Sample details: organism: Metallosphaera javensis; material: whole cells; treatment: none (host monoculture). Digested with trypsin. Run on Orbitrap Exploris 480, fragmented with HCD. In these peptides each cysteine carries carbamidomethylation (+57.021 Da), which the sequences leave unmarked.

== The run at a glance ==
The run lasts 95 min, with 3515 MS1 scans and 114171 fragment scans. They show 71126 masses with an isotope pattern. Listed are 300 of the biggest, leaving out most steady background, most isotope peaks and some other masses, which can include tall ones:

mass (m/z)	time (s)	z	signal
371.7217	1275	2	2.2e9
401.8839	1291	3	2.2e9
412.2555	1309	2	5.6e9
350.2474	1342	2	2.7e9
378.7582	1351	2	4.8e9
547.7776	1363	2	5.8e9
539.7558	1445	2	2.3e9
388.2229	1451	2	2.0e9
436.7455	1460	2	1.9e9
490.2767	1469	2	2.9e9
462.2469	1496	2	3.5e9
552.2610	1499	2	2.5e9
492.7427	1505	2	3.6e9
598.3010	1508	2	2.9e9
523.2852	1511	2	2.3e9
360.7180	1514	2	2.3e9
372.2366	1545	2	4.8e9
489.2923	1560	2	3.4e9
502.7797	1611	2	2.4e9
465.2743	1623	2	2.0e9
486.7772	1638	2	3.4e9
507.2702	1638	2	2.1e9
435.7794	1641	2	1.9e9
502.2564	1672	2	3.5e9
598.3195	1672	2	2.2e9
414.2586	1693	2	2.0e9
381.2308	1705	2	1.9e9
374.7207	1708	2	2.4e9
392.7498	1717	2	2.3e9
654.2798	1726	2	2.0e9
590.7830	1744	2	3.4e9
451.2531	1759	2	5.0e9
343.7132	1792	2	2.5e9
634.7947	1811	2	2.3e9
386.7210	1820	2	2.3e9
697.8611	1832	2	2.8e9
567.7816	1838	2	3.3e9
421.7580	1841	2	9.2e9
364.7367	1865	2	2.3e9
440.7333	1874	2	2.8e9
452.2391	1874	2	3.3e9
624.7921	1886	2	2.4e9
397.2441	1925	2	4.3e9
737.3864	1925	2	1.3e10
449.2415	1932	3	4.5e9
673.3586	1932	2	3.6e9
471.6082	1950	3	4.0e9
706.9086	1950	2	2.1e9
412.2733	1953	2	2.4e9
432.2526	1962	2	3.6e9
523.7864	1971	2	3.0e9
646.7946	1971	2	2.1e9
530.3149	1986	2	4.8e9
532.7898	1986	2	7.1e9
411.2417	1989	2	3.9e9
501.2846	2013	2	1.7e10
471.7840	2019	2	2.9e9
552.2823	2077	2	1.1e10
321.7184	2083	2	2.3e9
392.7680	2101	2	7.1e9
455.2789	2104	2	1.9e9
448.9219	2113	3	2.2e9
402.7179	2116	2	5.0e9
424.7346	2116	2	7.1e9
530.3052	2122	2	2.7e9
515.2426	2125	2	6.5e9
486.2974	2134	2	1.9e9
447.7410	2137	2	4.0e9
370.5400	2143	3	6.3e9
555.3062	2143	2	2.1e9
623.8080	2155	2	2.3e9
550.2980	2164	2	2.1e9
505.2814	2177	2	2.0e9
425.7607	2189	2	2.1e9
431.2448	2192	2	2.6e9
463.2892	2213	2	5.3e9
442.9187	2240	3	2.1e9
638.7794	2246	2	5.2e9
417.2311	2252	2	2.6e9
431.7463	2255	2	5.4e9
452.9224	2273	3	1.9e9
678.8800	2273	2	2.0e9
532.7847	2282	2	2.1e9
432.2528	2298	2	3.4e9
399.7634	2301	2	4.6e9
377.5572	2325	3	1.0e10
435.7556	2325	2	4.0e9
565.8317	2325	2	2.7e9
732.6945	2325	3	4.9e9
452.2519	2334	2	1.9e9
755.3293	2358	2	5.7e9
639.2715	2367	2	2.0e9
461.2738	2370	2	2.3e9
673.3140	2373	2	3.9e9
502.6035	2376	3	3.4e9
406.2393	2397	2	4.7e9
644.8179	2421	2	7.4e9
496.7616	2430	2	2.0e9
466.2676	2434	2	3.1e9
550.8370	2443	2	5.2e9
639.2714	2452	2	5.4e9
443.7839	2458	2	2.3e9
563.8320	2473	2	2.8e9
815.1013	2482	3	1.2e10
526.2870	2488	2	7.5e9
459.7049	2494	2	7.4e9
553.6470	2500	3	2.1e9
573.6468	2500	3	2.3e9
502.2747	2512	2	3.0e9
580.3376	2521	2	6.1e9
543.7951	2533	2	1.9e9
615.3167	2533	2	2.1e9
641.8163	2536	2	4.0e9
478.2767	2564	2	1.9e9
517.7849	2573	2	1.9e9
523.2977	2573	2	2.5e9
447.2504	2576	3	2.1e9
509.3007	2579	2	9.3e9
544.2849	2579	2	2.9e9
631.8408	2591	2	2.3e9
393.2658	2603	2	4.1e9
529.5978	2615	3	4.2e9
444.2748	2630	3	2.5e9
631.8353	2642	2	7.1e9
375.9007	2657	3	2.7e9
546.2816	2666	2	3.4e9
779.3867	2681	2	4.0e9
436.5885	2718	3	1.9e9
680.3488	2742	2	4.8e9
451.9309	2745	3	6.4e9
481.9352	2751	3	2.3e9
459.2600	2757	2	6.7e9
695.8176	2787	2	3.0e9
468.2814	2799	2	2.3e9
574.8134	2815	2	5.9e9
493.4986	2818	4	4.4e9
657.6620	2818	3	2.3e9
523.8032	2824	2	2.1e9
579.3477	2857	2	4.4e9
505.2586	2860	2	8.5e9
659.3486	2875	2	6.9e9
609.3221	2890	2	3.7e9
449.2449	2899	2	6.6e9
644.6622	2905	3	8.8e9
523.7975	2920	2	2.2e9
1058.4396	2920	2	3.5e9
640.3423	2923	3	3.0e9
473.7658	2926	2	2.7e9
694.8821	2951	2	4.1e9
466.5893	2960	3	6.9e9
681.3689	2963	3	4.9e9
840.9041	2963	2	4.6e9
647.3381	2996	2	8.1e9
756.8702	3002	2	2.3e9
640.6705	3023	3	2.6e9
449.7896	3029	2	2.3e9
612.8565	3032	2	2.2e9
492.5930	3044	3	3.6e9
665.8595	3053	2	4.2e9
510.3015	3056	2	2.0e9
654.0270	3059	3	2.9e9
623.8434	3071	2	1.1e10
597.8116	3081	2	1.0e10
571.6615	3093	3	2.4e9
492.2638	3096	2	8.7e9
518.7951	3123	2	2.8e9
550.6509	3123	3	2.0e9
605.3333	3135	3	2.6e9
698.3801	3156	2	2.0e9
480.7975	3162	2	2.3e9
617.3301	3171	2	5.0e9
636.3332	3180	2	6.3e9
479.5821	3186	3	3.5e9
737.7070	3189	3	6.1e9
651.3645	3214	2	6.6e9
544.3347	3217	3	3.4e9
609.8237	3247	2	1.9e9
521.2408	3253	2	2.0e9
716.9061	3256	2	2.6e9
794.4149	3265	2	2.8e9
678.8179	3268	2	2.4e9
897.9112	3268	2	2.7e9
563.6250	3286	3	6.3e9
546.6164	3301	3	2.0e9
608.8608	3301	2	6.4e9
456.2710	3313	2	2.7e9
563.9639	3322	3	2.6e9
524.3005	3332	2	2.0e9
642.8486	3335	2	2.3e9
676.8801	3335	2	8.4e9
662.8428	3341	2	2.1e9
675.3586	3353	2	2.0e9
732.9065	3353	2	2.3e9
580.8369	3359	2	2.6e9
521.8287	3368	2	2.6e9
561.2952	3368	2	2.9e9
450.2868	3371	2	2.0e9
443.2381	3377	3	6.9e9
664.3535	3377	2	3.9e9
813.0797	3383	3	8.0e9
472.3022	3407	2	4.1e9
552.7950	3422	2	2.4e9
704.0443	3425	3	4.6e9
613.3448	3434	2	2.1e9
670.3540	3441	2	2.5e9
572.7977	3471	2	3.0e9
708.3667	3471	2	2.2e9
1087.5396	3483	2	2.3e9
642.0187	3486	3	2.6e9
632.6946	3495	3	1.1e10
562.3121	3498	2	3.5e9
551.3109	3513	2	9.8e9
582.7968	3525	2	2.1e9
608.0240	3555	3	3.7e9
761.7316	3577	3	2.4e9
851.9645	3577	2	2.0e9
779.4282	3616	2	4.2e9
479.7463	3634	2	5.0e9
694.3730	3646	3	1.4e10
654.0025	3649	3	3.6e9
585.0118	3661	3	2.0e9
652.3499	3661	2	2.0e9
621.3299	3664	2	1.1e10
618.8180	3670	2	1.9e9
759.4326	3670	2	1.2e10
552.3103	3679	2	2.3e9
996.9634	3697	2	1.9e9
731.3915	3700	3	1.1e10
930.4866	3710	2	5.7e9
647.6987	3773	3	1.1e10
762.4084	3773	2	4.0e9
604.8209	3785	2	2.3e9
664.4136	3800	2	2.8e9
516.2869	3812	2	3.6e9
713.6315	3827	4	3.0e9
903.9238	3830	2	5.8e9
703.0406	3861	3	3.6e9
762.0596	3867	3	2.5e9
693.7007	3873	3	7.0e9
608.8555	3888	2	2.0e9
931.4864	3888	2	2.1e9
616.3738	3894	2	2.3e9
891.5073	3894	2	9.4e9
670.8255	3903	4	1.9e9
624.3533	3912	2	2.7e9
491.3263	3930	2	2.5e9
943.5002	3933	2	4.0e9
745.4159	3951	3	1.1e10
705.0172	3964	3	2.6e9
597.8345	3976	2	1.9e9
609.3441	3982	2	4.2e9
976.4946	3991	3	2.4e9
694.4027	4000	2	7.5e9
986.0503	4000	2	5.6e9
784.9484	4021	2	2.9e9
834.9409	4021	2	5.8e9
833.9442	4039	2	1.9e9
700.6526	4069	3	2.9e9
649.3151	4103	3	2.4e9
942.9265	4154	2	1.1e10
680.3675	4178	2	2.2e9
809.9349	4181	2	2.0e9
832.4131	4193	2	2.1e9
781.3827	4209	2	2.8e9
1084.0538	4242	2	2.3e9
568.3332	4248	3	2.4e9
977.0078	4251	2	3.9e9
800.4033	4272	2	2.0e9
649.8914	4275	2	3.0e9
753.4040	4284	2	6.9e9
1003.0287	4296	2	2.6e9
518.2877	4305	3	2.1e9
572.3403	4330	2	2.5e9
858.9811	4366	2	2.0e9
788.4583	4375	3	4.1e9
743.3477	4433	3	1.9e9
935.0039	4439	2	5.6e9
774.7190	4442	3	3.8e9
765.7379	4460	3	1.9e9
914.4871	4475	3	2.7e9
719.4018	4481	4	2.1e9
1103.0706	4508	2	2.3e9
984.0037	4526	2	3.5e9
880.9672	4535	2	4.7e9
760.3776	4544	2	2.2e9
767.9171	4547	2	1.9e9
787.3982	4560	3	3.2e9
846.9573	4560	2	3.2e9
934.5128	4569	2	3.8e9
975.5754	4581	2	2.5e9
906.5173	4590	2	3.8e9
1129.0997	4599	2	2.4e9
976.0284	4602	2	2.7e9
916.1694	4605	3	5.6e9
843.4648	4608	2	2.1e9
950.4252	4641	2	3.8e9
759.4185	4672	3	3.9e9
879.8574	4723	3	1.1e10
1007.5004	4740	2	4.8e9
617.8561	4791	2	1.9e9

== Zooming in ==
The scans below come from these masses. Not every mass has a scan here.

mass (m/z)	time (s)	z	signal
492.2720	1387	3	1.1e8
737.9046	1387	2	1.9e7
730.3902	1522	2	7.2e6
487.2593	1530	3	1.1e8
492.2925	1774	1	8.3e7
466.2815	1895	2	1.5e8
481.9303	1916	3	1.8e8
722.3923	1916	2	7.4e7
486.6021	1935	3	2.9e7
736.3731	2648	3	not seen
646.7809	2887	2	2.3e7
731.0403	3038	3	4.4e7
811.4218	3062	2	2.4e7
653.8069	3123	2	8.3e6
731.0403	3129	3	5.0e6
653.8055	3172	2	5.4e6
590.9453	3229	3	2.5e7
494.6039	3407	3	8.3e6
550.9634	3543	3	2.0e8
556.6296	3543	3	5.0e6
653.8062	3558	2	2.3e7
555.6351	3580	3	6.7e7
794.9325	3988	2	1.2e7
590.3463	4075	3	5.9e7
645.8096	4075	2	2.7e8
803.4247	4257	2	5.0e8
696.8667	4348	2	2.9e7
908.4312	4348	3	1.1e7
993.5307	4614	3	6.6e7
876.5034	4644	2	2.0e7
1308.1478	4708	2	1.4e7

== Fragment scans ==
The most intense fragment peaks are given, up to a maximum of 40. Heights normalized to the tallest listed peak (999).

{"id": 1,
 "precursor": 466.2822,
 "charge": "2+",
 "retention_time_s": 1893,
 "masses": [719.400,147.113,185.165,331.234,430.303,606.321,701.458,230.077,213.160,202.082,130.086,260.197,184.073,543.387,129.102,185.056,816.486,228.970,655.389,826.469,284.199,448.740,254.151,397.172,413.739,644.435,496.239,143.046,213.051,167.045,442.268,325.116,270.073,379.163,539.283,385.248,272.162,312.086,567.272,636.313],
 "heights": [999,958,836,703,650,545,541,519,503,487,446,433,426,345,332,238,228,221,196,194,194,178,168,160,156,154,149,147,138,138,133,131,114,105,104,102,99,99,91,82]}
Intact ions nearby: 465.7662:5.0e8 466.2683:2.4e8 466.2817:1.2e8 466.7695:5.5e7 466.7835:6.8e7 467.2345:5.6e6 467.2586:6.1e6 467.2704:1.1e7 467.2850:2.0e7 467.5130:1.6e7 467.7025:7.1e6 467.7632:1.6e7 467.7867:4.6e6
Marked peaks: none
Call: none found
Several fragments fit a peptide of similar m/z: NDGTLVAIK, 2+, precursor 465.77. Ions: y1 147.113, b2 230.077, y2 260.197, y3 331.234, y4 430.303, y5 543.387, y6 644.435, y7 701.458, y8 816.486

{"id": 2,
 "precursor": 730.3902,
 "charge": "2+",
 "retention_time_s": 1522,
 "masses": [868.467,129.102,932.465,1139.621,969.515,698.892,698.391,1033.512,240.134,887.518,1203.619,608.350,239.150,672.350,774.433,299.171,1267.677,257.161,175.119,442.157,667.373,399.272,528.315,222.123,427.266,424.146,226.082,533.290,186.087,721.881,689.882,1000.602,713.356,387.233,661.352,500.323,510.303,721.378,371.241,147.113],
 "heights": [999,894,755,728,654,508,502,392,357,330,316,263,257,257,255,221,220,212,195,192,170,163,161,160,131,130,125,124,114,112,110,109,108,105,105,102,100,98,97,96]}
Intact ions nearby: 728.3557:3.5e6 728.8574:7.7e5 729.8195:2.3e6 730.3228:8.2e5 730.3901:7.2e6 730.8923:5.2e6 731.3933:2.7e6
Marked peaks:
- y1, 175.119
- y3, 371.241
- y6, 672.350
- y8, 932.465
- y9, 1033.512
- y11, 1203.619
- b2, 257.161
- b4, 427.266
- b5, 528.315
- y6-CH4SO, 608.350
- y8-CH4SO, 868.467
- y9-CH4SO, 969.515
- y11-CH4SO, 1139.621
- y12-CH4SO, 1267.677
- b2-H2O, 239.150
- b2-NH3, 240.134
- b5-H2O, 510.303
- a4, 399.272
- a5, 500.323
- parent-CH4SO++, 698.391
- parent-H2O++, 721.378
- parent-NH3++, 721.881
- QG internal, 186.087
- QGI internal, 299.171
- parent-CH4SO++ iso1, 698.892
Call: KQGITPYPGM[+15.9949]PVR
Confidence: 99%

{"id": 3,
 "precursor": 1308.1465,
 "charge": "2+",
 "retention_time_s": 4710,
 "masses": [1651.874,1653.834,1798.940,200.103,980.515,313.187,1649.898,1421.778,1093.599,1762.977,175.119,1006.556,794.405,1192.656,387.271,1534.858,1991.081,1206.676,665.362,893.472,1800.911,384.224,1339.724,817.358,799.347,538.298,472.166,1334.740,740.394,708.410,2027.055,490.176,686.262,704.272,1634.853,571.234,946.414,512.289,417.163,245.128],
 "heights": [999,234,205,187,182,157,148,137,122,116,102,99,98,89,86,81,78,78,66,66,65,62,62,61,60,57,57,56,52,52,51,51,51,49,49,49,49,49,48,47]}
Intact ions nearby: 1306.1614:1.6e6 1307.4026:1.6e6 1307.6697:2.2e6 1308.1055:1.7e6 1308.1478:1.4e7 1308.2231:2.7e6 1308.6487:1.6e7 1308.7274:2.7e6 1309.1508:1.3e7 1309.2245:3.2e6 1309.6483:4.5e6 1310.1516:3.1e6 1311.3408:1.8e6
Marked peaks:
- y1, 175.119
- y3, 387.271
- y5, 665.362
- y6, 794.405
- y7, 893.472
- y8, 1006.556
- y10, 1192.656
- y11, 1339.724
- y14, 1651.874
- y15, 1798.940
- y17, 2027.055
- b5, 490.176
- b7, 704.272
- b8, 817.358
- y14-NH3, 1634.853
- b5-H2O, 472.166
- b6-H2O, 571.234
- b7-H2O, 686.262
- b8-H2O, 799.347
- b9-H2O, 946.414
- FP internal, 245.128
- SDVD internal, 417.163
Call: GTESDVDLFPTNFSVLVEYDVLR
Confidence: 98%

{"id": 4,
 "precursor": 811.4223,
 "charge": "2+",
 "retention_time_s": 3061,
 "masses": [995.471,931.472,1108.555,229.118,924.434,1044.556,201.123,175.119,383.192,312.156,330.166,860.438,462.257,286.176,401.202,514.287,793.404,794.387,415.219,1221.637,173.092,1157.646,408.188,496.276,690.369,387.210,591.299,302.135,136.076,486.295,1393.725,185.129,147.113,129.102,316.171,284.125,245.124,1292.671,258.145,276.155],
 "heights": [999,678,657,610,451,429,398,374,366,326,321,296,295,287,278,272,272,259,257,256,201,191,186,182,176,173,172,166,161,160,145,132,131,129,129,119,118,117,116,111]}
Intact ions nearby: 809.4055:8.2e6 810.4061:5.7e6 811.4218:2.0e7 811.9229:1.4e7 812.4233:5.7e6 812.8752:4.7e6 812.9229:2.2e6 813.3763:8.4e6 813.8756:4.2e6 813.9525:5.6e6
Marked peaks:
- y1, 147.113
- y2, 276.155
- y4, 462.257
- y5, 591.299
- y6, 690.369
- y8, 924.434
- y9, 995.471
- y10, 1108.555
- y11, 1221.637
- y12, 1292.671
- y13, 1393.725
- b2, 229.118
- b3, 330.166
- b4, 401.202
- b5, 514.287
- y1-H2O, 129.102
- y2-H2O, 258.145
- y8-CH4SO, 860.438
- y9-CH4SO, 931.472
- y10-CH4SO, 1044.556
- y11-CH4SO, 1157.646
- b3-H2O, 312.156
- b4-H2O, 383.192
- b5-H2O, 496.276
- a2, 201.123
- a5, 486.295
- TA internal, 173.092
- AL internal, 185.129
- ETA-H2O internal, 284.125
- TAL internal, 286.176
- ETA internal, 302.135
- ETAL internal, 415.219
Call: VETALIASM[+15.9949]VESVEK
Confidence: 99%

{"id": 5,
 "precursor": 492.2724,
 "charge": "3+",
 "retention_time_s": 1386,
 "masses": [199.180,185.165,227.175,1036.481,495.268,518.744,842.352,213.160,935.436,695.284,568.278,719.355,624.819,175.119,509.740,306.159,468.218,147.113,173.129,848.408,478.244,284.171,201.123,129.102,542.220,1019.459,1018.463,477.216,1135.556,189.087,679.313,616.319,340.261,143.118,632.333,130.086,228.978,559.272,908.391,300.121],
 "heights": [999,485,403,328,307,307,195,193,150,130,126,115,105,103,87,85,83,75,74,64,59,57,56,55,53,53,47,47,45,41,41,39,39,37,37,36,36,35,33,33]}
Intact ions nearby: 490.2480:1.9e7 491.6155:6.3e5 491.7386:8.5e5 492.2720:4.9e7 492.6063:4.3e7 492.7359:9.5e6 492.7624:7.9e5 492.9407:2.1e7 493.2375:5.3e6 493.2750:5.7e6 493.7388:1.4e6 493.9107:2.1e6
Marked peaks:
- y1, 147.113
- y2, 284.171
- y4, 495.268
- y5, 632.333
- y6, 719.355
- y7, 848.408
- y8, 935.436
- y8++, 468.218
- y9, 1036.481
- y9++, 518.744
- y10, 1135.556
- y10++, 568.278
- y11++, 624.819
- b2, 227.175
- b3, 340.261
- y1-H2O, 129.102
- y1-NH3, 130.086
- y4-NH3, 478.244
- y9-H2O, 1018.463
- y9-NH3, 1019.459
- y9-H2O++, 509.740
- y10-H2O++, 559.272
- y11-NH3++, 616.319
- a2, 199.180
- VT-CO internal, 173.129
- LV-CO internal, 185.165
- TS internal, 189.087
- VT internal, 201.123
- LV internal, 213.160
Call: LILVTSESHPNHK
Confidence: 99%

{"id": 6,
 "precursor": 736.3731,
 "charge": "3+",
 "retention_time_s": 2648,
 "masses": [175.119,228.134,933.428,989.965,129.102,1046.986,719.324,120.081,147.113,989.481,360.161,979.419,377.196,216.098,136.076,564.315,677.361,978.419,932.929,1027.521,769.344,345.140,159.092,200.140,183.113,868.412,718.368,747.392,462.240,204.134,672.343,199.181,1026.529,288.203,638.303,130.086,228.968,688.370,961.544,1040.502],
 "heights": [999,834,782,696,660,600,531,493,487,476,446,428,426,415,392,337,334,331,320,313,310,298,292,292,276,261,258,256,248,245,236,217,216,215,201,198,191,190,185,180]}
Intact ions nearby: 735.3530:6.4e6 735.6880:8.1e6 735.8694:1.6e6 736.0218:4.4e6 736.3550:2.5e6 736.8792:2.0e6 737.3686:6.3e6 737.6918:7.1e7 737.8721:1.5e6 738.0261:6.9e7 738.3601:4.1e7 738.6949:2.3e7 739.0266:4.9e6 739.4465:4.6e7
Marked peaks:
- y1, 147.113
- y7, 747.392
- y11, 989.481
- y1-H2O, 129.102
- y1-NH3, 130.086
- y6-H2O, 672.343
- y20-H2O++, 932.929
- y20-NH3++, 933.428
- b4-NH3++, 204.134
- IGG internal, 228.134
- F immonium, 120.081
Call: KPVVM[+15.9949]AIGGFDSGGGAGVESDIK
Confidence: 60%

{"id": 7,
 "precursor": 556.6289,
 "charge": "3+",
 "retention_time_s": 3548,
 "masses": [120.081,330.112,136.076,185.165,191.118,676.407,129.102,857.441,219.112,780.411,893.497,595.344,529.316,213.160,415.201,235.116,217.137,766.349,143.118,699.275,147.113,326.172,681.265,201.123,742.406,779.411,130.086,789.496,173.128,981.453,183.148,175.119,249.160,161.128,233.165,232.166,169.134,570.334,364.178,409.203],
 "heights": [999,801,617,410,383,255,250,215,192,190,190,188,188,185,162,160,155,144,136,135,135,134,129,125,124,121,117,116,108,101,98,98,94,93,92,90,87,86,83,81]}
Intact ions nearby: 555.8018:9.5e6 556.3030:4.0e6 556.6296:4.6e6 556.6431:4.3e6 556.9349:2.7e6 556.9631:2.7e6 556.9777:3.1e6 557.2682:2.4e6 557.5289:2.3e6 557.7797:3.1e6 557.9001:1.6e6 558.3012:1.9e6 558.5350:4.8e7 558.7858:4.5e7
Marked peaks:
- y1, 147.113
- y6, 779.411
- y8, 981.453
- b2, 213.160
- y1-H2O, 129.102
- y1-NH3, 130.086
- a2, 185.165
- F immonium, 120.081
- y6 iso1, 780.411
Call: LVVGFGLSDIEDM[+15.9949]KK via the M+1 peak
Confidence: 55%

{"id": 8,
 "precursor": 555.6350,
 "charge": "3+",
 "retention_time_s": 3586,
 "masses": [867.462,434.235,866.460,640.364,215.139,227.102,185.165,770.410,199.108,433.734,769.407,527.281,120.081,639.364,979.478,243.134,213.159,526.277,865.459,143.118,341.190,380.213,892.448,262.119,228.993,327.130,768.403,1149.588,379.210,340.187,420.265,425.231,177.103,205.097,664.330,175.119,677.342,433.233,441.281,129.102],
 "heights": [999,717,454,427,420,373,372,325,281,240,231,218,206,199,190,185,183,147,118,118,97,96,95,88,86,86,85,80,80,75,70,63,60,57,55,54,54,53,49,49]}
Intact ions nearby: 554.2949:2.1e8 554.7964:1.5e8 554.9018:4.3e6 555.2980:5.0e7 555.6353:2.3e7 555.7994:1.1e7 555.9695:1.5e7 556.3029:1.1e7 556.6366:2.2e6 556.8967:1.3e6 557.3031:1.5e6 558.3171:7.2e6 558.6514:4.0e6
Marked peaks:
- y3, 420.265
- y5, 664.330
- y7, 892.448
- y8, 979.478
- y10, 1149.588
- y12++, 677.342
- b2, 213.159
- y1-H2O, 129.102
- y6-H2O++, 380.213
- a2, 185.165
- F immonium, 120.081
Call: LVVGFGLSDIEDMK[+14.0157]K
Confidence: 60%
Alternative assignments: LVVGFGLSDIEDMKK[+14.0157] (5%)

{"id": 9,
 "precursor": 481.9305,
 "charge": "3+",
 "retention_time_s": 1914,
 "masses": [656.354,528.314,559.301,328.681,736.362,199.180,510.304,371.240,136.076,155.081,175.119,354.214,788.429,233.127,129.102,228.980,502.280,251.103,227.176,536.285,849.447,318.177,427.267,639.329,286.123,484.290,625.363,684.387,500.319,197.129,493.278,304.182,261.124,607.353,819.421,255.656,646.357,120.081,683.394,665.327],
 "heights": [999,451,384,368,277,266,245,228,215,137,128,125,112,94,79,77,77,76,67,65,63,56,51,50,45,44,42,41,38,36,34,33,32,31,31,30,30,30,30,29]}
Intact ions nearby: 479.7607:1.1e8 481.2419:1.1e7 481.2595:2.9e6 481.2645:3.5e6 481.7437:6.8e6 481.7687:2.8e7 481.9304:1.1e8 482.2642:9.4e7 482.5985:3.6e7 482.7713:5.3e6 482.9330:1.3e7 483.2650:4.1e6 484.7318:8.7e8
Against scan 2, the neutral mass is about 16.00 Da lighter. The peaks in common include scan 2's b4, b5, y1 and y3. Moved by the same mass: scan 2's y6 to 656.354.
Marked peaks:
- y1, 175.119
- y3, 371.240
- y4, 502.280
- y5, 559.301
- y6, 656.354
- y6++, 328.681
- y7, 819.421
- b4, 427.267
- b5, 528.314
- b6, 625.363
- b7, 788.429
- y3-NH3, 354.214
- y6-NH3, 639.329
- b2-H2O++, 120.081
- b5-H2O, 510.304
- b5-H2O++, 255.656
- b6-H2O, 607.353
- b6-H2O++, 304.182
- a5, 500.319
- PG internal, 155.081
- PV internal, 197.129
- PY-CO internal, 233.127
- PY internal, 261.124
- PGM internal, 286.123
- Y immonium, 136.076
Call: KQGITPYPGMPVR
Confidence: 99%

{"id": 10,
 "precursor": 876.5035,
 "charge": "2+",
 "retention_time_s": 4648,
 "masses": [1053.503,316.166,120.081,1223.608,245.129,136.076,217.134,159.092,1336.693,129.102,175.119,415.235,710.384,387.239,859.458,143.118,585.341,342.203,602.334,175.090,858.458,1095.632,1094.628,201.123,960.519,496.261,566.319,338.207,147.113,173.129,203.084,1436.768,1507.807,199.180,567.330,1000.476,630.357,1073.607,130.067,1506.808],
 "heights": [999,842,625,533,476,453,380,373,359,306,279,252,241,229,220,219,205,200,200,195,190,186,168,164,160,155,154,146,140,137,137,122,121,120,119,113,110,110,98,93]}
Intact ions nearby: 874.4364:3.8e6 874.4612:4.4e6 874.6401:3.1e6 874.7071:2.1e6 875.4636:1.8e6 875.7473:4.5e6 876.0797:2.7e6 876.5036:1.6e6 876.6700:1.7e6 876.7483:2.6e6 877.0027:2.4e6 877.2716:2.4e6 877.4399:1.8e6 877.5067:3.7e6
Marked peaks:
- y1, 147.113
- y5, 602.334
- y8, 960.519
- y9, 1073.607
- b3, 338.207
- b5, 566.319
- y1-H2O, 129.102
- b10-NH3++, 567.330
Call: [-17.0265]-QILLDLLTEKPMNLK
Confidence: 90%

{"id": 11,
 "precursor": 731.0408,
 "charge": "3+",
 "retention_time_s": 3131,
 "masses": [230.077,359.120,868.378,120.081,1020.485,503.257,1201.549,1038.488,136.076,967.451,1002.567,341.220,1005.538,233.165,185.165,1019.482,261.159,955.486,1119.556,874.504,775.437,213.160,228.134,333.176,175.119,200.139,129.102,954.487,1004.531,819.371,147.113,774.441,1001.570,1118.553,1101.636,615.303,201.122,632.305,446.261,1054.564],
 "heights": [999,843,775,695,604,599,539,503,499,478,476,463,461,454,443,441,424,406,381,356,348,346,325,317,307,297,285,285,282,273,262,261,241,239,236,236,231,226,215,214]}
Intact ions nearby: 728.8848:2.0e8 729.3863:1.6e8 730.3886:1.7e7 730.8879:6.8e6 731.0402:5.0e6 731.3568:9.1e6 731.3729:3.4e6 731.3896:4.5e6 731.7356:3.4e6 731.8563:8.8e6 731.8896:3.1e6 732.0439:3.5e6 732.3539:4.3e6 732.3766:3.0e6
Marked peaks:
- y1, 147.113
- y1-H2O, 129.102
- F immonium, 120.081
Call: KPVVMAIGGFDSGGGAGVESDIK
Confidence: 60%

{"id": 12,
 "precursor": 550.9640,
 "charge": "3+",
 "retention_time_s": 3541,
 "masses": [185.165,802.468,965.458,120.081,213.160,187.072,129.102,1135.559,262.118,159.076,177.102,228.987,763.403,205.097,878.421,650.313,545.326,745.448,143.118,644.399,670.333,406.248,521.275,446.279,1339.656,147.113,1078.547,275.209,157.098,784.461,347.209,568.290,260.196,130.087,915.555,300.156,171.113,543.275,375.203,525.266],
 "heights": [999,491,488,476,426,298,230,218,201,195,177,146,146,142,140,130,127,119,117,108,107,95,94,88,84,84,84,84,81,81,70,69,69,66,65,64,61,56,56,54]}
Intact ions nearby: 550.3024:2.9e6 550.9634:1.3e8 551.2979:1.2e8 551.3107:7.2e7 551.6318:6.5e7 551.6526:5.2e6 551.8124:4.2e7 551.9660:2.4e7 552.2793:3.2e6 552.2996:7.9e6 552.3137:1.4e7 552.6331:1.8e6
Marked peaks:
- y1, 147.113
- y2, 275.209
- y3, 406.248
- y4, 521.275
- y5, 650.313
- y6, 763.403
- y7, 878.421
- y8, 965.458
- y9, 1078.547
- y10, 1135.559
- y10++, 568.290
- y12, 1339.656
- y12++, 670.333
- b2, 213.160
- y1-H2O, 129.102
- y1-NH3, 130.087
- a2, 185.165
- GL-CO internal, 143.118
- VG internal, 157.098
- GL internal, 171.113
- GF-CO internal, 177.102
- GF internal, 205.097
- GFG internal, 262.118
- GFGL internal, 375.203
- F immonium, 120.081
Call: LVVGFGLSDIEDMKK
Confidence: 99%
Probably co-isolated: DALGTVADVIK, 2+, precursor 551.31. Ions: b2 187.072, y2 260.196, b3 300.156, y5 545.326, y6 644.399, y7 745.448, y8 802.468, y9 915.555

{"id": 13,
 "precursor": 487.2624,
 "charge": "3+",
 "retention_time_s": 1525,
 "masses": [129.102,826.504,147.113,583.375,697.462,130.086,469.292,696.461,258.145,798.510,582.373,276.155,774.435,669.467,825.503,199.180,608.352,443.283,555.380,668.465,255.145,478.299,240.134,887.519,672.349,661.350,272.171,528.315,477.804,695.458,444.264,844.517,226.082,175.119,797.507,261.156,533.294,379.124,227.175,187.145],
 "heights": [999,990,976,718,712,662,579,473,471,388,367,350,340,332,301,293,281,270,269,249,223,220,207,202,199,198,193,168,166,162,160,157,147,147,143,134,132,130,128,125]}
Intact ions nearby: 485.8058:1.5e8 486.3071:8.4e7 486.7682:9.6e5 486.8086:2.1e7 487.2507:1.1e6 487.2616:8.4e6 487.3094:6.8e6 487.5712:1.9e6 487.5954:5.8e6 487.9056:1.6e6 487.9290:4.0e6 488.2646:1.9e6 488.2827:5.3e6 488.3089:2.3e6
Marked peaks: none
Call: none found

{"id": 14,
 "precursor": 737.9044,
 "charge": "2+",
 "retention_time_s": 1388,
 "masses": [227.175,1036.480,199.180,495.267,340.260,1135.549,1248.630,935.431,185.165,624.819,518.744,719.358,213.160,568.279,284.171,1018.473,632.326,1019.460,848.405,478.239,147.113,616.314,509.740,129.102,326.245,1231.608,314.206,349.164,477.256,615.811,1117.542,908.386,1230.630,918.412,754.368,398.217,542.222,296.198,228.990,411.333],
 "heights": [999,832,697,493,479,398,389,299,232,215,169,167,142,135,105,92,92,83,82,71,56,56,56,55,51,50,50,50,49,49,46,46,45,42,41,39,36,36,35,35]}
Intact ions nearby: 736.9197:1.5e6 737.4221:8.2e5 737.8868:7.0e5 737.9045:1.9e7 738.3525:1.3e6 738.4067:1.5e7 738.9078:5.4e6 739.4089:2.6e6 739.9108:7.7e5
The same neutral mass as scan 5, in a different charge state and at about the same time. Shared peaks include that scan's y6, y7, y8, y9, y9++, y10, y10++ and y11++.
Marked peaks:
- y1, 147.113
- y2, 284.171
- y3, 398.217
- y4, 495.267
- y5, 632.326
- y6, 719.358
- y7, 848.405
- y8, 935.431
- y9, 1036.480
- y9++, 518.744
- y10, 1135.549
- y10++, 568.279
- y11, 1248.630
- y11++, 624.819
- b2, 227.175
- b3, 340.260
- y1-H2O, 129.102
- y4-H2O, 477.256
- y4-NH3, 478.239
- y8-NH3, 918.412
- y9-H2O, 1018.473
- y9-NH3, 1019.460
- y9-H2O++, 509.740
- y10-H2O, 1117.542
- y11-H2O, 1230.630
- y11-NH3, 1231.608
- y11-H2O++, 615.811
- a2, 199.180
- LV-CO internal, 185.165
- LV internal, 213.160
- LVT-H2O internal, 296.198
- LVT internal, 314.206
- ILV internal, 326.245
- HPN internal, 349.164
- y11-H2O++ iso1, 616.314
Call: LILVTSESHPNHK
Confidence: 99%

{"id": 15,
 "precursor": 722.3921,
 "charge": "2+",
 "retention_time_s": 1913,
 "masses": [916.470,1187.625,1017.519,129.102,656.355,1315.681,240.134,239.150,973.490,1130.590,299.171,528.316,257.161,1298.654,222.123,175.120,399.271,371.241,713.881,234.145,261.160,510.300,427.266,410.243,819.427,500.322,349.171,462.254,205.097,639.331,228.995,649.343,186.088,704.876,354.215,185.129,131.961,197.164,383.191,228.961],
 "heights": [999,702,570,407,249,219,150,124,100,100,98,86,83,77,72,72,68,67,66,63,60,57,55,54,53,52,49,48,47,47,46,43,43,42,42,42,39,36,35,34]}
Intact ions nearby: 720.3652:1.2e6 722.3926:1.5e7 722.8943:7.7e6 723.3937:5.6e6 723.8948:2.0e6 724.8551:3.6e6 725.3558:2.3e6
Same neutral mass as scan 9, at another charge and at about the same time. Shared peaks include that scan's b4, b5, y1, y3 and y6.
Marked peaks:
- y1, 175.120
- y3, 371.241
- y6, 656.355
- y8, 916.470
- y9, 1017.519
- y11, 1187.625
- y12, 1315.681
- b2, 257.161
- b4, 427.266
- b5, 528.316
- y3-NH3, 354.215
- y6-NH3, 639.331
- y12-NH3, 1298.654
- y12-H2O++, 649.343
- b2-H2O, 239.150
- b2-NH3, 240.134
- b4-NH3, 410.243
- b5-H2O, 510.300
- a4, 399.271
- a5, 500.322
- parent-NH3++, 713.881
- QG internal, 186.088
- QGI internal, 299.171
Call: KQGITPYPGMPVR
Confidence: 99%

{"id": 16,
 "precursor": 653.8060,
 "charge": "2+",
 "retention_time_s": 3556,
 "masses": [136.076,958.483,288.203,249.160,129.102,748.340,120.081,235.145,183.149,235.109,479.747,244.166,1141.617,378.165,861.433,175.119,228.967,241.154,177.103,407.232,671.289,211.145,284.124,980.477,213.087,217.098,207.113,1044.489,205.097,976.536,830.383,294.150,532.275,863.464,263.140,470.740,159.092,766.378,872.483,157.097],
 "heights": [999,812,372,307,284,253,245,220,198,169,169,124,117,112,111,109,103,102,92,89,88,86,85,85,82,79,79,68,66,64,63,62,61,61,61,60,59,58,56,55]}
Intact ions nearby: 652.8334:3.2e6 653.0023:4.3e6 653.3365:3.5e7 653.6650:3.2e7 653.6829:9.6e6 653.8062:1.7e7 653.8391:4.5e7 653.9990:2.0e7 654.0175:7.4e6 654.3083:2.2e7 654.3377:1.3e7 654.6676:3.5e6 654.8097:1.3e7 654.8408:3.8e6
Marked peaks:
- y2, 294.150
- y3, 407.232
- y6, 830.383
- y8, 1044.489
- b2, 263.140
- b3, 378.165
- y1-H2O, 129.102
- y6-CH4SO, 766.378
- y8-CH4SO, 980.477
- a2, 235.145
- Y immonium, 136.076
Call: VYDVMEYLM[+15.9949]K
Confidence: 99%

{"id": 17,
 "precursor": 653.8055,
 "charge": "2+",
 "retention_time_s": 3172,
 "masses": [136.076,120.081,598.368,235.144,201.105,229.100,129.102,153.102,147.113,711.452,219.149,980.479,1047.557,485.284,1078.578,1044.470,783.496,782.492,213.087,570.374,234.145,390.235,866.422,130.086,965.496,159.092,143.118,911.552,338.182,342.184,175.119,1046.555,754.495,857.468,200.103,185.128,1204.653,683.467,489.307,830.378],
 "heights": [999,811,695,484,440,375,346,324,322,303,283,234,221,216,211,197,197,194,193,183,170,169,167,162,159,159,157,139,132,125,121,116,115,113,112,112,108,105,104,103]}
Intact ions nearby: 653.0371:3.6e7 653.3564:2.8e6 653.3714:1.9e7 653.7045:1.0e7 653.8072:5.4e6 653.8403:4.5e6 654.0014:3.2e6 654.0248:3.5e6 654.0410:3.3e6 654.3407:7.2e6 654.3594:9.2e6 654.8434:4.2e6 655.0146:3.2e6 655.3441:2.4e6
Marked peaks:
- y1, 147.113
- y6, 830.378
- y8, 1044.470
- y1-H2O, 129.102
- y1-NH3, 130.086
- y8-CH4SO, 980.479
- a2, 235.144
- Y immonium, 136.076
Call: VYDVM[+15.9949]EYLMK
Confidence: 65%
Alternative assignments: VYDVMEYLM[+15.9949]K (20%)
Probably co-isolated: RVASAILAQPDMTLVGVSK, 3+, precursor 652.70. Ions: y2 234.145, y4 390.235, b5 485.284, y5 489.307, b6 598.368, b7 711.452, b8 782.492, y10 1046.555

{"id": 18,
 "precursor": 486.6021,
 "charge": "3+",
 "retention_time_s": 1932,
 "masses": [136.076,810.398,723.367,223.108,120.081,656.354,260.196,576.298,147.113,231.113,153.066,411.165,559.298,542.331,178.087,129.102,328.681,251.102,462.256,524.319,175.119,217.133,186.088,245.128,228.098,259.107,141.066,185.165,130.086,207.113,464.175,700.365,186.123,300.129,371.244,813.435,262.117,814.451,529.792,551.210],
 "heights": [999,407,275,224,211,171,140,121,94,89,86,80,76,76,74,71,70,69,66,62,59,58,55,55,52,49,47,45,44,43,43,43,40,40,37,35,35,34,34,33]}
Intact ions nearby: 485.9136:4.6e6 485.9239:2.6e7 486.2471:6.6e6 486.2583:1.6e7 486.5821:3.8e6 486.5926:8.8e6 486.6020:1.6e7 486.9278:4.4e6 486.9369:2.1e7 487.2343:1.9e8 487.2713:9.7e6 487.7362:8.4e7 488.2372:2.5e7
Marked peaks: none
Call: unidentified

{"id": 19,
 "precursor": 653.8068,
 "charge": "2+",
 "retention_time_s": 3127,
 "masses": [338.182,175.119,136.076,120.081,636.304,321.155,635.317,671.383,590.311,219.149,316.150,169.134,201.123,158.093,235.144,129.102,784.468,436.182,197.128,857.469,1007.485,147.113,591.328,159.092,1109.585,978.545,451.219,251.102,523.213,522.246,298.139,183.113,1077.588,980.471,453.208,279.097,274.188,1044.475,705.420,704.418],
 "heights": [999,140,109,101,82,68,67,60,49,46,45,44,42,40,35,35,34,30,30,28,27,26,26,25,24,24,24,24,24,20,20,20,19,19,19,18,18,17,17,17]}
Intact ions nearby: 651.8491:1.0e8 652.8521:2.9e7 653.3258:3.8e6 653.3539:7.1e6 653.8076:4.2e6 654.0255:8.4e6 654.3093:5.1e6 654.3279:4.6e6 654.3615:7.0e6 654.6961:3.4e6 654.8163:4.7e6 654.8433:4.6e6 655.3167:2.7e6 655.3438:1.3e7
Marked peaks:
- y1, 147.113
- y8, 1044.475
- y1-H2O, 129.102
- y8-CH4SO, 980.471
- a2, 235.144
- Y immonium, 136.076
Call: VYDVM[+15.9949]EYLMK
Confidence: 35%
Alternative assignments: VYDVMEYLM[+15.9949]K (20%)

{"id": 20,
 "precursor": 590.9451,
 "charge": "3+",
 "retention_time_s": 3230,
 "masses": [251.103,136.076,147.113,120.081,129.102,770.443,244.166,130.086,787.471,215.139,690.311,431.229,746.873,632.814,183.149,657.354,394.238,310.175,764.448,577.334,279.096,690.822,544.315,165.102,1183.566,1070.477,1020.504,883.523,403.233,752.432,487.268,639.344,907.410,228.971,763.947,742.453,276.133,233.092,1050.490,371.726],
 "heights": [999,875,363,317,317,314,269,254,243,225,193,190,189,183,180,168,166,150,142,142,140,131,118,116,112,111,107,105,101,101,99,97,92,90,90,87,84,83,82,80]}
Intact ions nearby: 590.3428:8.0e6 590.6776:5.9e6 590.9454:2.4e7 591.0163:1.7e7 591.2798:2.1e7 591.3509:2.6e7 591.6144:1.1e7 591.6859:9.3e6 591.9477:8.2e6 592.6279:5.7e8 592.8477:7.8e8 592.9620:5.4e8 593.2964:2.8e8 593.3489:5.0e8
Marked peaks:
- y1, 147.113
- y2, 310.175
- y7, 1050.490
- y9++, 632.814
- y11++, 746.873
- b2, 279.096
- y1-H2O, 129.102
- y1-NH3, 130.086
- a2, 251.103
- TL internal, 215.139
- Y immonium, 136.076
Call: DYIDTLYREEYYK
Confidence: 90%

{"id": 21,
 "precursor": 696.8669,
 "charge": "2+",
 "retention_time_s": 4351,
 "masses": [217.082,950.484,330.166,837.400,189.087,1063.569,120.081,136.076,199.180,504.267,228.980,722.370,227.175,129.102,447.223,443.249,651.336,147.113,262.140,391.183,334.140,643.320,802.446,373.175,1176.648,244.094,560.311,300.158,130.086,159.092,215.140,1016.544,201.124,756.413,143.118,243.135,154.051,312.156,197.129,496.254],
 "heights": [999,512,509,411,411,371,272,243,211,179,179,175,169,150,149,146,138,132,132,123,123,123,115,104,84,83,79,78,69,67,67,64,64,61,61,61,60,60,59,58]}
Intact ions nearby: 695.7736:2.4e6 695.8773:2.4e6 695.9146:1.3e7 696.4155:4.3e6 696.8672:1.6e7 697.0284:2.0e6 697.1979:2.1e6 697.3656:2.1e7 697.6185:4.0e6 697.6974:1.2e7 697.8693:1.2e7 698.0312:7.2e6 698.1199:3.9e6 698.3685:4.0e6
Marked peaks:
- y1, 147.113
- y2, 262.140
- y3, 391.183
- y4, 504.267
- y5, 651.336
- y6, 722.370
- y7, 837.400
- y8, 950.484
- y9, 1063.569
- y10, 1176.648
- b2, 217.082
- b3, 330.166
- b4, 443.249
- y1-H2O, 129.102
- y1-NH3, 130.086
- y3-H2O, 373.175
- b3-H2O, 312.156
- a2, 189.087
- IL-CO internal, 199.180
- EI-CO internal, 215.140
- IL internal, 227.175
- EI internal, 243.135
- IDA internal, 300.158
- DAF internal, 334.140
- IDAF internal, 447.223
- F immonium, 120.081
Call: SEILIDAFLEDK
Confidence: 99%

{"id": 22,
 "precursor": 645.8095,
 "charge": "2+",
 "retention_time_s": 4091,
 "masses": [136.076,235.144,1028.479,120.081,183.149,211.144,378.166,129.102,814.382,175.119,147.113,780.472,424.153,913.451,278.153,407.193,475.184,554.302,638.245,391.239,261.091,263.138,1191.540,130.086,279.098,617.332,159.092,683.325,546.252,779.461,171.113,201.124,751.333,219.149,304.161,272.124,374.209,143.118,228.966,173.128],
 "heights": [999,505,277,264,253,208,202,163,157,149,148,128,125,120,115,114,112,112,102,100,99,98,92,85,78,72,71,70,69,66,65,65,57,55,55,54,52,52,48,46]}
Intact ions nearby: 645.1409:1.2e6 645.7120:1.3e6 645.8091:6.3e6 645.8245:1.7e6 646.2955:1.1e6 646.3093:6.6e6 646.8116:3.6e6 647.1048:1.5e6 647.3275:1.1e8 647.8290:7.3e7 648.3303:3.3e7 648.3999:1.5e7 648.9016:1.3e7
Against scan 16, this peptide measures about 15.99 Da lighter. The peaks in common include that scan's b2 and b3. Moved by the same mass: that scan's y2 to 278.153, y3 to 391.239, y6 to 814.382, y8 to 1028.479.
Marked peaks:
- y1, 147.113
- y2, 278.153
- y3, 391.239
- y4, 554.302
- y6, 814.382
- y7, 913.451
- y8, 1028.479
- y9, 1191.540
- b2, 263.138
- b3, 378.166
- y1-H2O, 129.102
- y1-NH3, 130.086
- y3-NH3, 374.209
- a2, 235.144
- ME internal, 261.091
- YD internal, 279.098
- MEY internal, 424.153
- DVME internal, 475.184
- Y immonium, 136.076
Call: VYDVMEYLMK
Confidence: 99%

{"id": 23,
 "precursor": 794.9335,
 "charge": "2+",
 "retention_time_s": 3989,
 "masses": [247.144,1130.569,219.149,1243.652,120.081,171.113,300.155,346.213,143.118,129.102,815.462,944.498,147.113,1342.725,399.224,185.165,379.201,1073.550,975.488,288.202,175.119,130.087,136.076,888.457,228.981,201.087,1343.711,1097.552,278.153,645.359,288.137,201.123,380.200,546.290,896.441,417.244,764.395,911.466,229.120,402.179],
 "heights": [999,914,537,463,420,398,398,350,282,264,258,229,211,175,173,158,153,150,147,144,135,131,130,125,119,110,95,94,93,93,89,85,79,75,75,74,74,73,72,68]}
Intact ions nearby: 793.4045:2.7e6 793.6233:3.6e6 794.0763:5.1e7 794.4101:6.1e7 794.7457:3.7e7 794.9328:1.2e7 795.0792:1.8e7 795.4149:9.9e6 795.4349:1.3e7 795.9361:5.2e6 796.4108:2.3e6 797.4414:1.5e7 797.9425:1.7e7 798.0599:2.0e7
Marked peaks:
- y1, 175.119
- y2, 288.202
- y3, 417.244
- y4, 546.290
- y7, 815.462
- y9, 1073.550
- y10, 1130.569
- y11, 1243.652
- y12, 1342.725
- b2, 247.144
- b3, 346.213
- b6, 645.359
- b9, 944.498
- y7-H2O++, 399.224
- a2, 219.149
- IG-CO internal, 143.118
- IG internal, 171.113
- VE-CO internal, 201.123
- VE internal, 229.120
- IGE internal, 300.155
- F immonium, 120.081
Call: VFVIGEEGLVEEIR
Confidence: 99%

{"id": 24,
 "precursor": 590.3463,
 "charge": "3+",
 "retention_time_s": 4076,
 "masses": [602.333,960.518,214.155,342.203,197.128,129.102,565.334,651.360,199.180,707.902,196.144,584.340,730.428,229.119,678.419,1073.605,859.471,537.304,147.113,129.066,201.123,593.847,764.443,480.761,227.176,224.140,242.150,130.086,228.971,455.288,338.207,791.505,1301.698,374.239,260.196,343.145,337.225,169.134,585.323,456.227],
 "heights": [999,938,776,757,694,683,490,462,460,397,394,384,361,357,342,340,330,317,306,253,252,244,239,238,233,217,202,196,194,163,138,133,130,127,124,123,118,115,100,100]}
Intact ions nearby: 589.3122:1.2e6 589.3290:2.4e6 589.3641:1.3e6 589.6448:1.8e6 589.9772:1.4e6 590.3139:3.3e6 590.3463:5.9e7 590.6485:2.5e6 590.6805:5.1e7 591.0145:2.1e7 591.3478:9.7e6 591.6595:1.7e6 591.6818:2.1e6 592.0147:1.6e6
Against scan 10, this peptide measures about 17.02 Da heavier. Shared peaks include scan 10's y1, y5, y8 and y9.
Marked peaks:
- y1, 147.113
- y2, 260.196
- y3, 374.239
- y5, 602.333
- y6, 730.428
- y7, 859.471
- y8, 960.518
- y8++, 480.761
- y9, 1073.605
- y9++, 537.304
- y10++, 593.847
- y11++, 651.360
- y12++, 707.902
- y13++, 764.443
- b2, 242.150
- y1-H2O, 129.102
- y1-NH3, 130.086
- b2-H2O, 224.140
- b3-H2O, 337.225
- b3-NH3, 338.207
- b5-H2O, 565.334
- b6-H2O, 678.419
- b7-H2O, 791.505
- a2, 214.155
- parent-H2O+++, 584.340
- IL-CO internal, 199.180
- LD-CO internal, 201.123
- IL internal, 227.176
- LD internal, 229.119
- LLD internal, 342.203
- PMN internal, 343.145
- ILLD internal, 455.288
- PMNL internal, 456.227
Call: QILLDLLTEKPMNLK
Confidence: 99%

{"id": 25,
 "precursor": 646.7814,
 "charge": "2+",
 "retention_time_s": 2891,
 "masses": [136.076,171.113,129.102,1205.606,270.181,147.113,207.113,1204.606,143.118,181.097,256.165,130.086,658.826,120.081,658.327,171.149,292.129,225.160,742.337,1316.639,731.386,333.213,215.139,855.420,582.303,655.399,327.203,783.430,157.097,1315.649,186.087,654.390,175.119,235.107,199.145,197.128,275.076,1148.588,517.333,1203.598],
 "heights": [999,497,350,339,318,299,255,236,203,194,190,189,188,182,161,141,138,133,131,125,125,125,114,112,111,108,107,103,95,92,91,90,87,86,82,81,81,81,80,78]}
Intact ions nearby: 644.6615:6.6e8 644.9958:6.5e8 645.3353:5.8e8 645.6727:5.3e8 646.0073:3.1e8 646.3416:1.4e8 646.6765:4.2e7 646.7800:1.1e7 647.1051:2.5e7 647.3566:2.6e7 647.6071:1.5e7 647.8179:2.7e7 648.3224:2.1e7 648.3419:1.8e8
Marked peaks:
- y1, 175.119
- y4, 582.303
- y5, 742.337
- y6, 855.420
- F immonium, 120.081
- Y immonium, 136.076
Call: CNYLCPYFR
Confidence: 99%

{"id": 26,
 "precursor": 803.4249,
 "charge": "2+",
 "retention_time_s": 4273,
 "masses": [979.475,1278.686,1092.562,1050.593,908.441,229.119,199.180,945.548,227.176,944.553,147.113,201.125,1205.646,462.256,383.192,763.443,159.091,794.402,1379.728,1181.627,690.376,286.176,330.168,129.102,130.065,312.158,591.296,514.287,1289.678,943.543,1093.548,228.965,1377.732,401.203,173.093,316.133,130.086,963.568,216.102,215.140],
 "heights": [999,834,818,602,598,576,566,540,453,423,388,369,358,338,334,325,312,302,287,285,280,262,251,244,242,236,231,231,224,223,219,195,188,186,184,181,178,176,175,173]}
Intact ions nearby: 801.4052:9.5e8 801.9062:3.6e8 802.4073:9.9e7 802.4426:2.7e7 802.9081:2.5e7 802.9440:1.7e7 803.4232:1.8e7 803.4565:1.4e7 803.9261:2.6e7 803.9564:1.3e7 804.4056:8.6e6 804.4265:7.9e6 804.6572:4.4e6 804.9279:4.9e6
Against scan 4, the neutral mass is about 15.99 Da lighter. The peaks in common include that scan's b2, b3, b4, b5, y1, y4, y5 and y6. Moved by the same mass: scan 4's y8 to 908.441, y9 to 979.475, y10 to 1092.562, y11 to 1205.646, y13 to 1377.732.
Marked peaks:
- y1, 147.113
- y4, 462.256
- y5, 591.296
- y6, 690.376
- y8, 908.441
- y9, 979.475
- y10, 1092.562
- y11, 1205.646
- y13, 1377.732
- b2, 229.119
- b3, 330.168
- b4, 401.203
- b5, 514.287
- y1-H2O, 129.102
- y1-NH3, 130.086
- b3-H2O, 312.158
- b4-H2O, 383.192
- a2, 201.125
- TA internal, 173.093
- LI-CO internal, 199.180
- LI internal, 227.176
- TAL internal, 286.176
Call: VETALIASMVESVEK
Confidence: 99%

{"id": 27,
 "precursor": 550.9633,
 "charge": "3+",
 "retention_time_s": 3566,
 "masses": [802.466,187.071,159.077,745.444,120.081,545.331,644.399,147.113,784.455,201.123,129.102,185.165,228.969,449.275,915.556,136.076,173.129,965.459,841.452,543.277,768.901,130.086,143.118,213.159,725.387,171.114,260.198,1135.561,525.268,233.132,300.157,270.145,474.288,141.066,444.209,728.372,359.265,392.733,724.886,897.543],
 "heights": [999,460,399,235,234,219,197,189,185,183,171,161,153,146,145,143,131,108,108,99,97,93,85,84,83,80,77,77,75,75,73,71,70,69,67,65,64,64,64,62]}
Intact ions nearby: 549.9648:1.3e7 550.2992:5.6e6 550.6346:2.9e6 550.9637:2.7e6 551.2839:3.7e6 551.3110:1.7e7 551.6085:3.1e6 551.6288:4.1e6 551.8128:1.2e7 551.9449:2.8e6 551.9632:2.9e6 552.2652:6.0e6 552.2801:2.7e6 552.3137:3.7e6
Same precursor as scan 12 and at about the same time. Recurring here: that scan's b2, y1, y8 and y10.
Marked peaks:
- y1, 147.113
- y8, 965.459
- y10, 1135.561
- b2, 213.159
- y1-H2O, 129.102
- y1-NH3, 130.086
- a2, 185.165
- F immonium, 120.081
Call: LVVGFGLSDIEDMKK
Confidence: 90%
Probably co-isolated: DALGTVADVIK, 2+, precursor 551.31. Ions: b2 187.071, y2 260.198, b3 300.157, y3 359.265, y5 545.331, y6 644.399, y7 745.444, y8 802.466, y9 915.556

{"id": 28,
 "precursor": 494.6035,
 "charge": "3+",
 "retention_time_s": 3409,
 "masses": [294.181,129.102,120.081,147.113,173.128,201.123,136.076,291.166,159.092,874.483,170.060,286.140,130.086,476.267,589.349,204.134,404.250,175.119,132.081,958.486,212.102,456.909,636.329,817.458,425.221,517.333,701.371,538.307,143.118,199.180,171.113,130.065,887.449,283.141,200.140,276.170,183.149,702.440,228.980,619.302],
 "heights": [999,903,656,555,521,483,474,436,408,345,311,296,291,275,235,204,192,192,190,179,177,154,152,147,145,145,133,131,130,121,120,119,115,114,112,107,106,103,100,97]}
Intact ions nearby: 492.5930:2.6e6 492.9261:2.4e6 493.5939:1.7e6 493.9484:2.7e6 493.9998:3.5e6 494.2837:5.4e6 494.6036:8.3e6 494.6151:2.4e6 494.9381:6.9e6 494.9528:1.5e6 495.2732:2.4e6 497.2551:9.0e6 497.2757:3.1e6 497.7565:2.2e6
Marked peaks:
- y1, 147.113
- y2, 294.181
- y3, 425.221
- y4, 538.307
- y5, 701.371
- y6, 887.449
- y7, 958.486
- y10++, 636.329
- y11+++, 456.909
- y1-H2O, 129.102
- y1-NH3, 130.086
- y2-H2O, 276.170
- a2, 183.149
- AK internal, 200.140
- PN internal, 212.102
- PNA internal, 283.141
- F immonium, 120.081
- Y immonium, 136.076
- W immonium, 159.092
Call: LPNAKAWYLMFK
Confidence: 99%

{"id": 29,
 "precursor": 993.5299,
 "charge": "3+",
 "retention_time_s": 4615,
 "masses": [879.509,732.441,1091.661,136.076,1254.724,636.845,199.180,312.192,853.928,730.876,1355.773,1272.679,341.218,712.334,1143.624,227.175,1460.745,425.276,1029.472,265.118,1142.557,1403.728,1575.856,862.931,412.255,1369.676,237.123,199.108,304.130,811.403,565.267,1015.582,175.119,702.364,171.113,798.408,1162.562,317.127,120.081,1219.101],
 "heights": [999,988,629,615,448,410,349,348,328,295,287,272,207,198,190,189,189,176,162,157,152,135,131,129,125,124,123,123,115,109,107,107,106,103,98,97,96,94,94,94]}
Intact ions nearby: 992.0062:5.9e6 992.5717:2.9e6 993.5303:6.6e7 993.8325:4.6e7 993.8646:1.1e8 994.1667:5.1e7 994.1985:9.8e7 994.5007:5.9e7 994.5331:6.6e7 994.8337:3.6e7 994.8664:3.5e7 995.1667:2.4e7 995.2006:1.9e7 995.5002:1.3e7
Marked peaks:
- y1, 175.119
- y6, 732.441
- y7, 879.509
- y9, 1091.661
- y10, 1254.724
- y11, 1355.773
- y13, 1575.856
- b2, 199.108
- b3, 312.192
- b4, 425.276
- b9, 1015.582
- b11, 1272.679
- b11++, 636.845
- b12, 1403.728
- b12++, 702.364
- b13, 1460.745
- b13++, 730.876
- b15++, 862.931
- b15-H2O++, 853.928
- a2, 171.113
- LI-CO internal, 199.180
- LI internal, 227.175
- YT-CO internal, 237.123
- YT internal, 265.118
- F immonium, 120.081
- Y immonium, 136.076
Call: TPLITAK[+14.0157]EFQEMGYTYVIFPVTIFR
Confidence: 65%
Alternative assignments: TPLITAKE[+14.0157]FQEMGYTYVIFPVTIFR (20%)

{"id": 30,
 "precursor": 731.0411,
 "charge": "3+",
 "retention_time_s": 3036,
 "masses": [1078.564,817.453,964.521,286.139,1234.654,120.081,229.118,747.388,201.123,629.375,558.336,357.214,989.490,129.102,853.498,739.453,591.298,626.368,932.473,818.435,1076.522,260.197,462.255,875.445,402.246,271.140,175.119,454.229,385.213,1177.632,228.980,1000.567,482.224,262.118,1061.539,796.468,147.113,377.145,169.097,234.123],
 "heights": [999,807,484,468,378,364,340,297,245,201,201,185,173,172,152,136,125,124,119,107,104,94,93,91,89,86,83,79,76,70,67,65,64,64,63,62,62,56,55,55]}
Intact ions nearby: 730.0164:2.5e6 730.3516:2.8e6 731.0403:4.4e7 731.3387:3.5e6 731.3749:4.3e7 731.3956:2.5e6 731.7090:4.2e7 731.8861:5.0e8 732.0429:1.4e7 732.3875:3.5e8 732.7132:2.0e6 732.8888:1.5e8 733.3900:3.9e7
Marked peaks:
- y1, 147.113
- y2, 260.197
- y4, 462.255
- y5, 591.298
- y7, 747.388
- y9, 875.445
- y10, 932.473
- y11, 989.490
- y12, 1076.522
- b6, 626.368
- b7, 739.453
- b8, 796.468
- b9, 853.498
- b10, 1000.567
- y1-H2O, 129.102
- y3-H2O, 357.214
- GGF internal, 262.118
- GVE internal, 286.139
- GGFD internal, 377.145
- F immonium, 120.081
Call: KPVVMAIGGFDSGGGAGVESDIK
Confidence: 99%

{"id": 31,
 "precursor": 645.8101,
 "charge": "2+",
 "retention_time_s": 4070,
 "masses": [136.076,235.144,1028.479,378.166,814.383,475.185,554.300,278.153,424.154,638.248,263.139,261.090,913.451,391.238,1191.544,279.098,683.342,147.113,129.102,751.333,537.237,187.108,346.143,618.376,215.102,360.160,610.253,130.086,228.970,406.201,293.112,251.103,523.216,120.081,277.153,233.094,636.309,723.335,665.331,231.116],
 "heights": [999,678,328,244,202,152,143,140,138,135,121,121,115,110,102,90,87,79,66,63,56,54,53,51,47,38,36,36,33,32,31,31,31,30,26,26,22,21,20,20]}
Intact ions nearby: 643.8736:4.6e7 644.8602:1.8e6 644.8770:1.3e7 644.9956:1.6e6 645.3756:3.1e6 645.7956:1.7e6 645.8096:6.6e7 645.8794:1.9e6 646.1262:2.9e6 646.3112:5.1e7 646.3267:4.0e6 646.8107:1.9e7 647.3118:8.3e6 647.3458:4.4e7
Same precursor as scan 22 and at about the same time. Recurring here: that scan's y1, y2, y3, y4, y6, y7, y8 and y9.
Marked peaks:
- y1, 147.113
- y2, 278.153
- y3, 391.238
- y4, 554.300
- y5, 683.342
- y6, 814.383
- y7, 913.451
- y8, 1028.479
- y9, 1191.544
- b2, 263.139
- b3, 378.166
- y1-H2O, 129.102
- y1-NH3, 130.086
- y5-H2O, 665.331
- a2, 235.144
- DV-CO internal, 187.108
- DV internal, 215.102
- VM internal, 231.116
- ME-CO internal, 233.094
- YD-CO internal, 251.103
- ME internal, 261.090
- YL internal, 277.153
- YD internal, 279.098
- EY internal, 293.112
- DVM internal, 346.143
- VME internal, 360.160
- MEY internal, 424.154
- DVME internal, 475.185
- MEYL internal, 537.237
- Y immonium, 136.076
Call: VYDVMEYLMK
Confidence: 99%

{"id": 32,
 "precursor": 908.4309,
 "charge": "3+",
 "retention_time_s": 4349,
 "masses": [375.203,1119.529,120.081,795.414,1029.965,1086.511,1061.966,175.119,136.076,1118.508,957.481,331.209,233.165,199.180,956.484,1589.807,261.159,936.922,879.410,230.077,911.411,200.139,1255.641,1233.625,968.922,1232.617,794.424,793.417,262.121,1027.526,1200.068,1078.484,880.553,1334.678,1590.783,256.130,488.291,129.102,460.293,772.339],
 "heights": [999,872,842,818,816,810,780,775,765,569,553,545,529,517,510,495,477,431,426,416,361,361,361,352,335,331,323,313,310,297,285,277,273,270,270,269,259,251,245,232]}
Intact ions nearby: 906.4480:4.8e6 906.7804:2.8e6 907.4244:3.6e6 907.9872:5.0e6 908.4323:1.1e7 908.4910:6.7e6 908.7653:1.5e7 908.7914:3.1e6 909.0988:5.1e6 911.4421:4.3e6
Marked peaks:
- y1, 175.119
- y15++, 911.411
- y16++, 968.922
- y17++, 1061.966
- y18++, 1118.508
- b2, 261.159
- b3, 375.203
- b4, 488.291
- y15-CH4SO++, 879.410
- y16-CH4SO++, 936.922
- y17-CH4SO++, 1029.965
- y18-CH4SO++, 1086.511
- a2, 233.165
- a4, 460.293
- F immonium, 120.081
- Y immonium, 136.076
Call: LFNILWDTIGSETGM[+15.9949]RYEQYDR
Confidence: 90%

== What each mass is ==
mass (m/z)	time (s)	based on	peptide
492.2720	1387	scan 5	LILVTSESHPNHK
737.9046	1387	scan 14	LILVTSESHPNHK
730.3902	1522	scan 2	KQGITPYPGM[+15.9949]PVR
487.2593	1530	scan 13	unknown
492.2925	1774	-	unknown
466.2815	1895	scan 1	unknown
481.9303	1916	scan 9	KQGITPYPGMPVR
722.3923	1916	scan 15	KQGITPYPGMPVR
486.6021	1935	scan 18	unknown
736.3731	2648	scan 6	KPVVM[+15.9949]AIGGFDSGGGAGVESDIK (uncertain)
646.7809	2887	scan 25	CNYLCPYFR
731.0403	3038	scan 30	KPVVMAIGGFDSGGGAGVESDIK
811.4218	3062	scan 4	VETALIASM[+15.9949]VESVEK
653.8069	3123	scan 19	VYDVM[+15.9949]EYLMK (only a guess)
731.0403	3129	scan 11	KPVVMAIGGFDSGGGAGVESDIK (uncertain)
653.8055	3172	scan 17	VYDVM[+15.9949]EYLMK (site uncertain)
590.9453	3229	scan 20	DYIDTLYREEYYK
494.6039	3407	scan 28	LPNAKAWYLMFK
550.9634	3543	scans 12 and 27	LVVGFGLSDIEDMKK
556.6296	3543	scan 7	LVVGFGLSDIEDM[+15.9949]KK via the M+1 peak (uncertain)
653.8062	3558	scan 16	VYDVMEYLM[+15.9949]K
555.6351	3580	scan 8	LVVGFGLSDIEDMK[+14.0157]K (uncertain)
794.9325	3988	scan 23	VFVIGEEGLVEEIR
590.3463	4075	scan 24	QILLDLLTEKPMNLK
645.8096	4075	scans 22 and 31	VYDVMEYLMK
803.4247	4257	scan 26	VETALIASMVESVEK
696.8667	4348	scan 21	SEILIDAFLEDK
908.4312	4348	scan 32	LFNILWDTIGSETGM[+15.9949]RYEQYDR
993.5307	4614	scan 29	TPLITAK[+14.0157]EFQEMGYTYVIFPVTIFR (site uncertain)
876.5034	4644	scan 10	[-17.0265]-QILLDLLTEKPMNLK
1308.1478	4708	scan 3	GTESDVDLFPTNFSVLVEYDVLR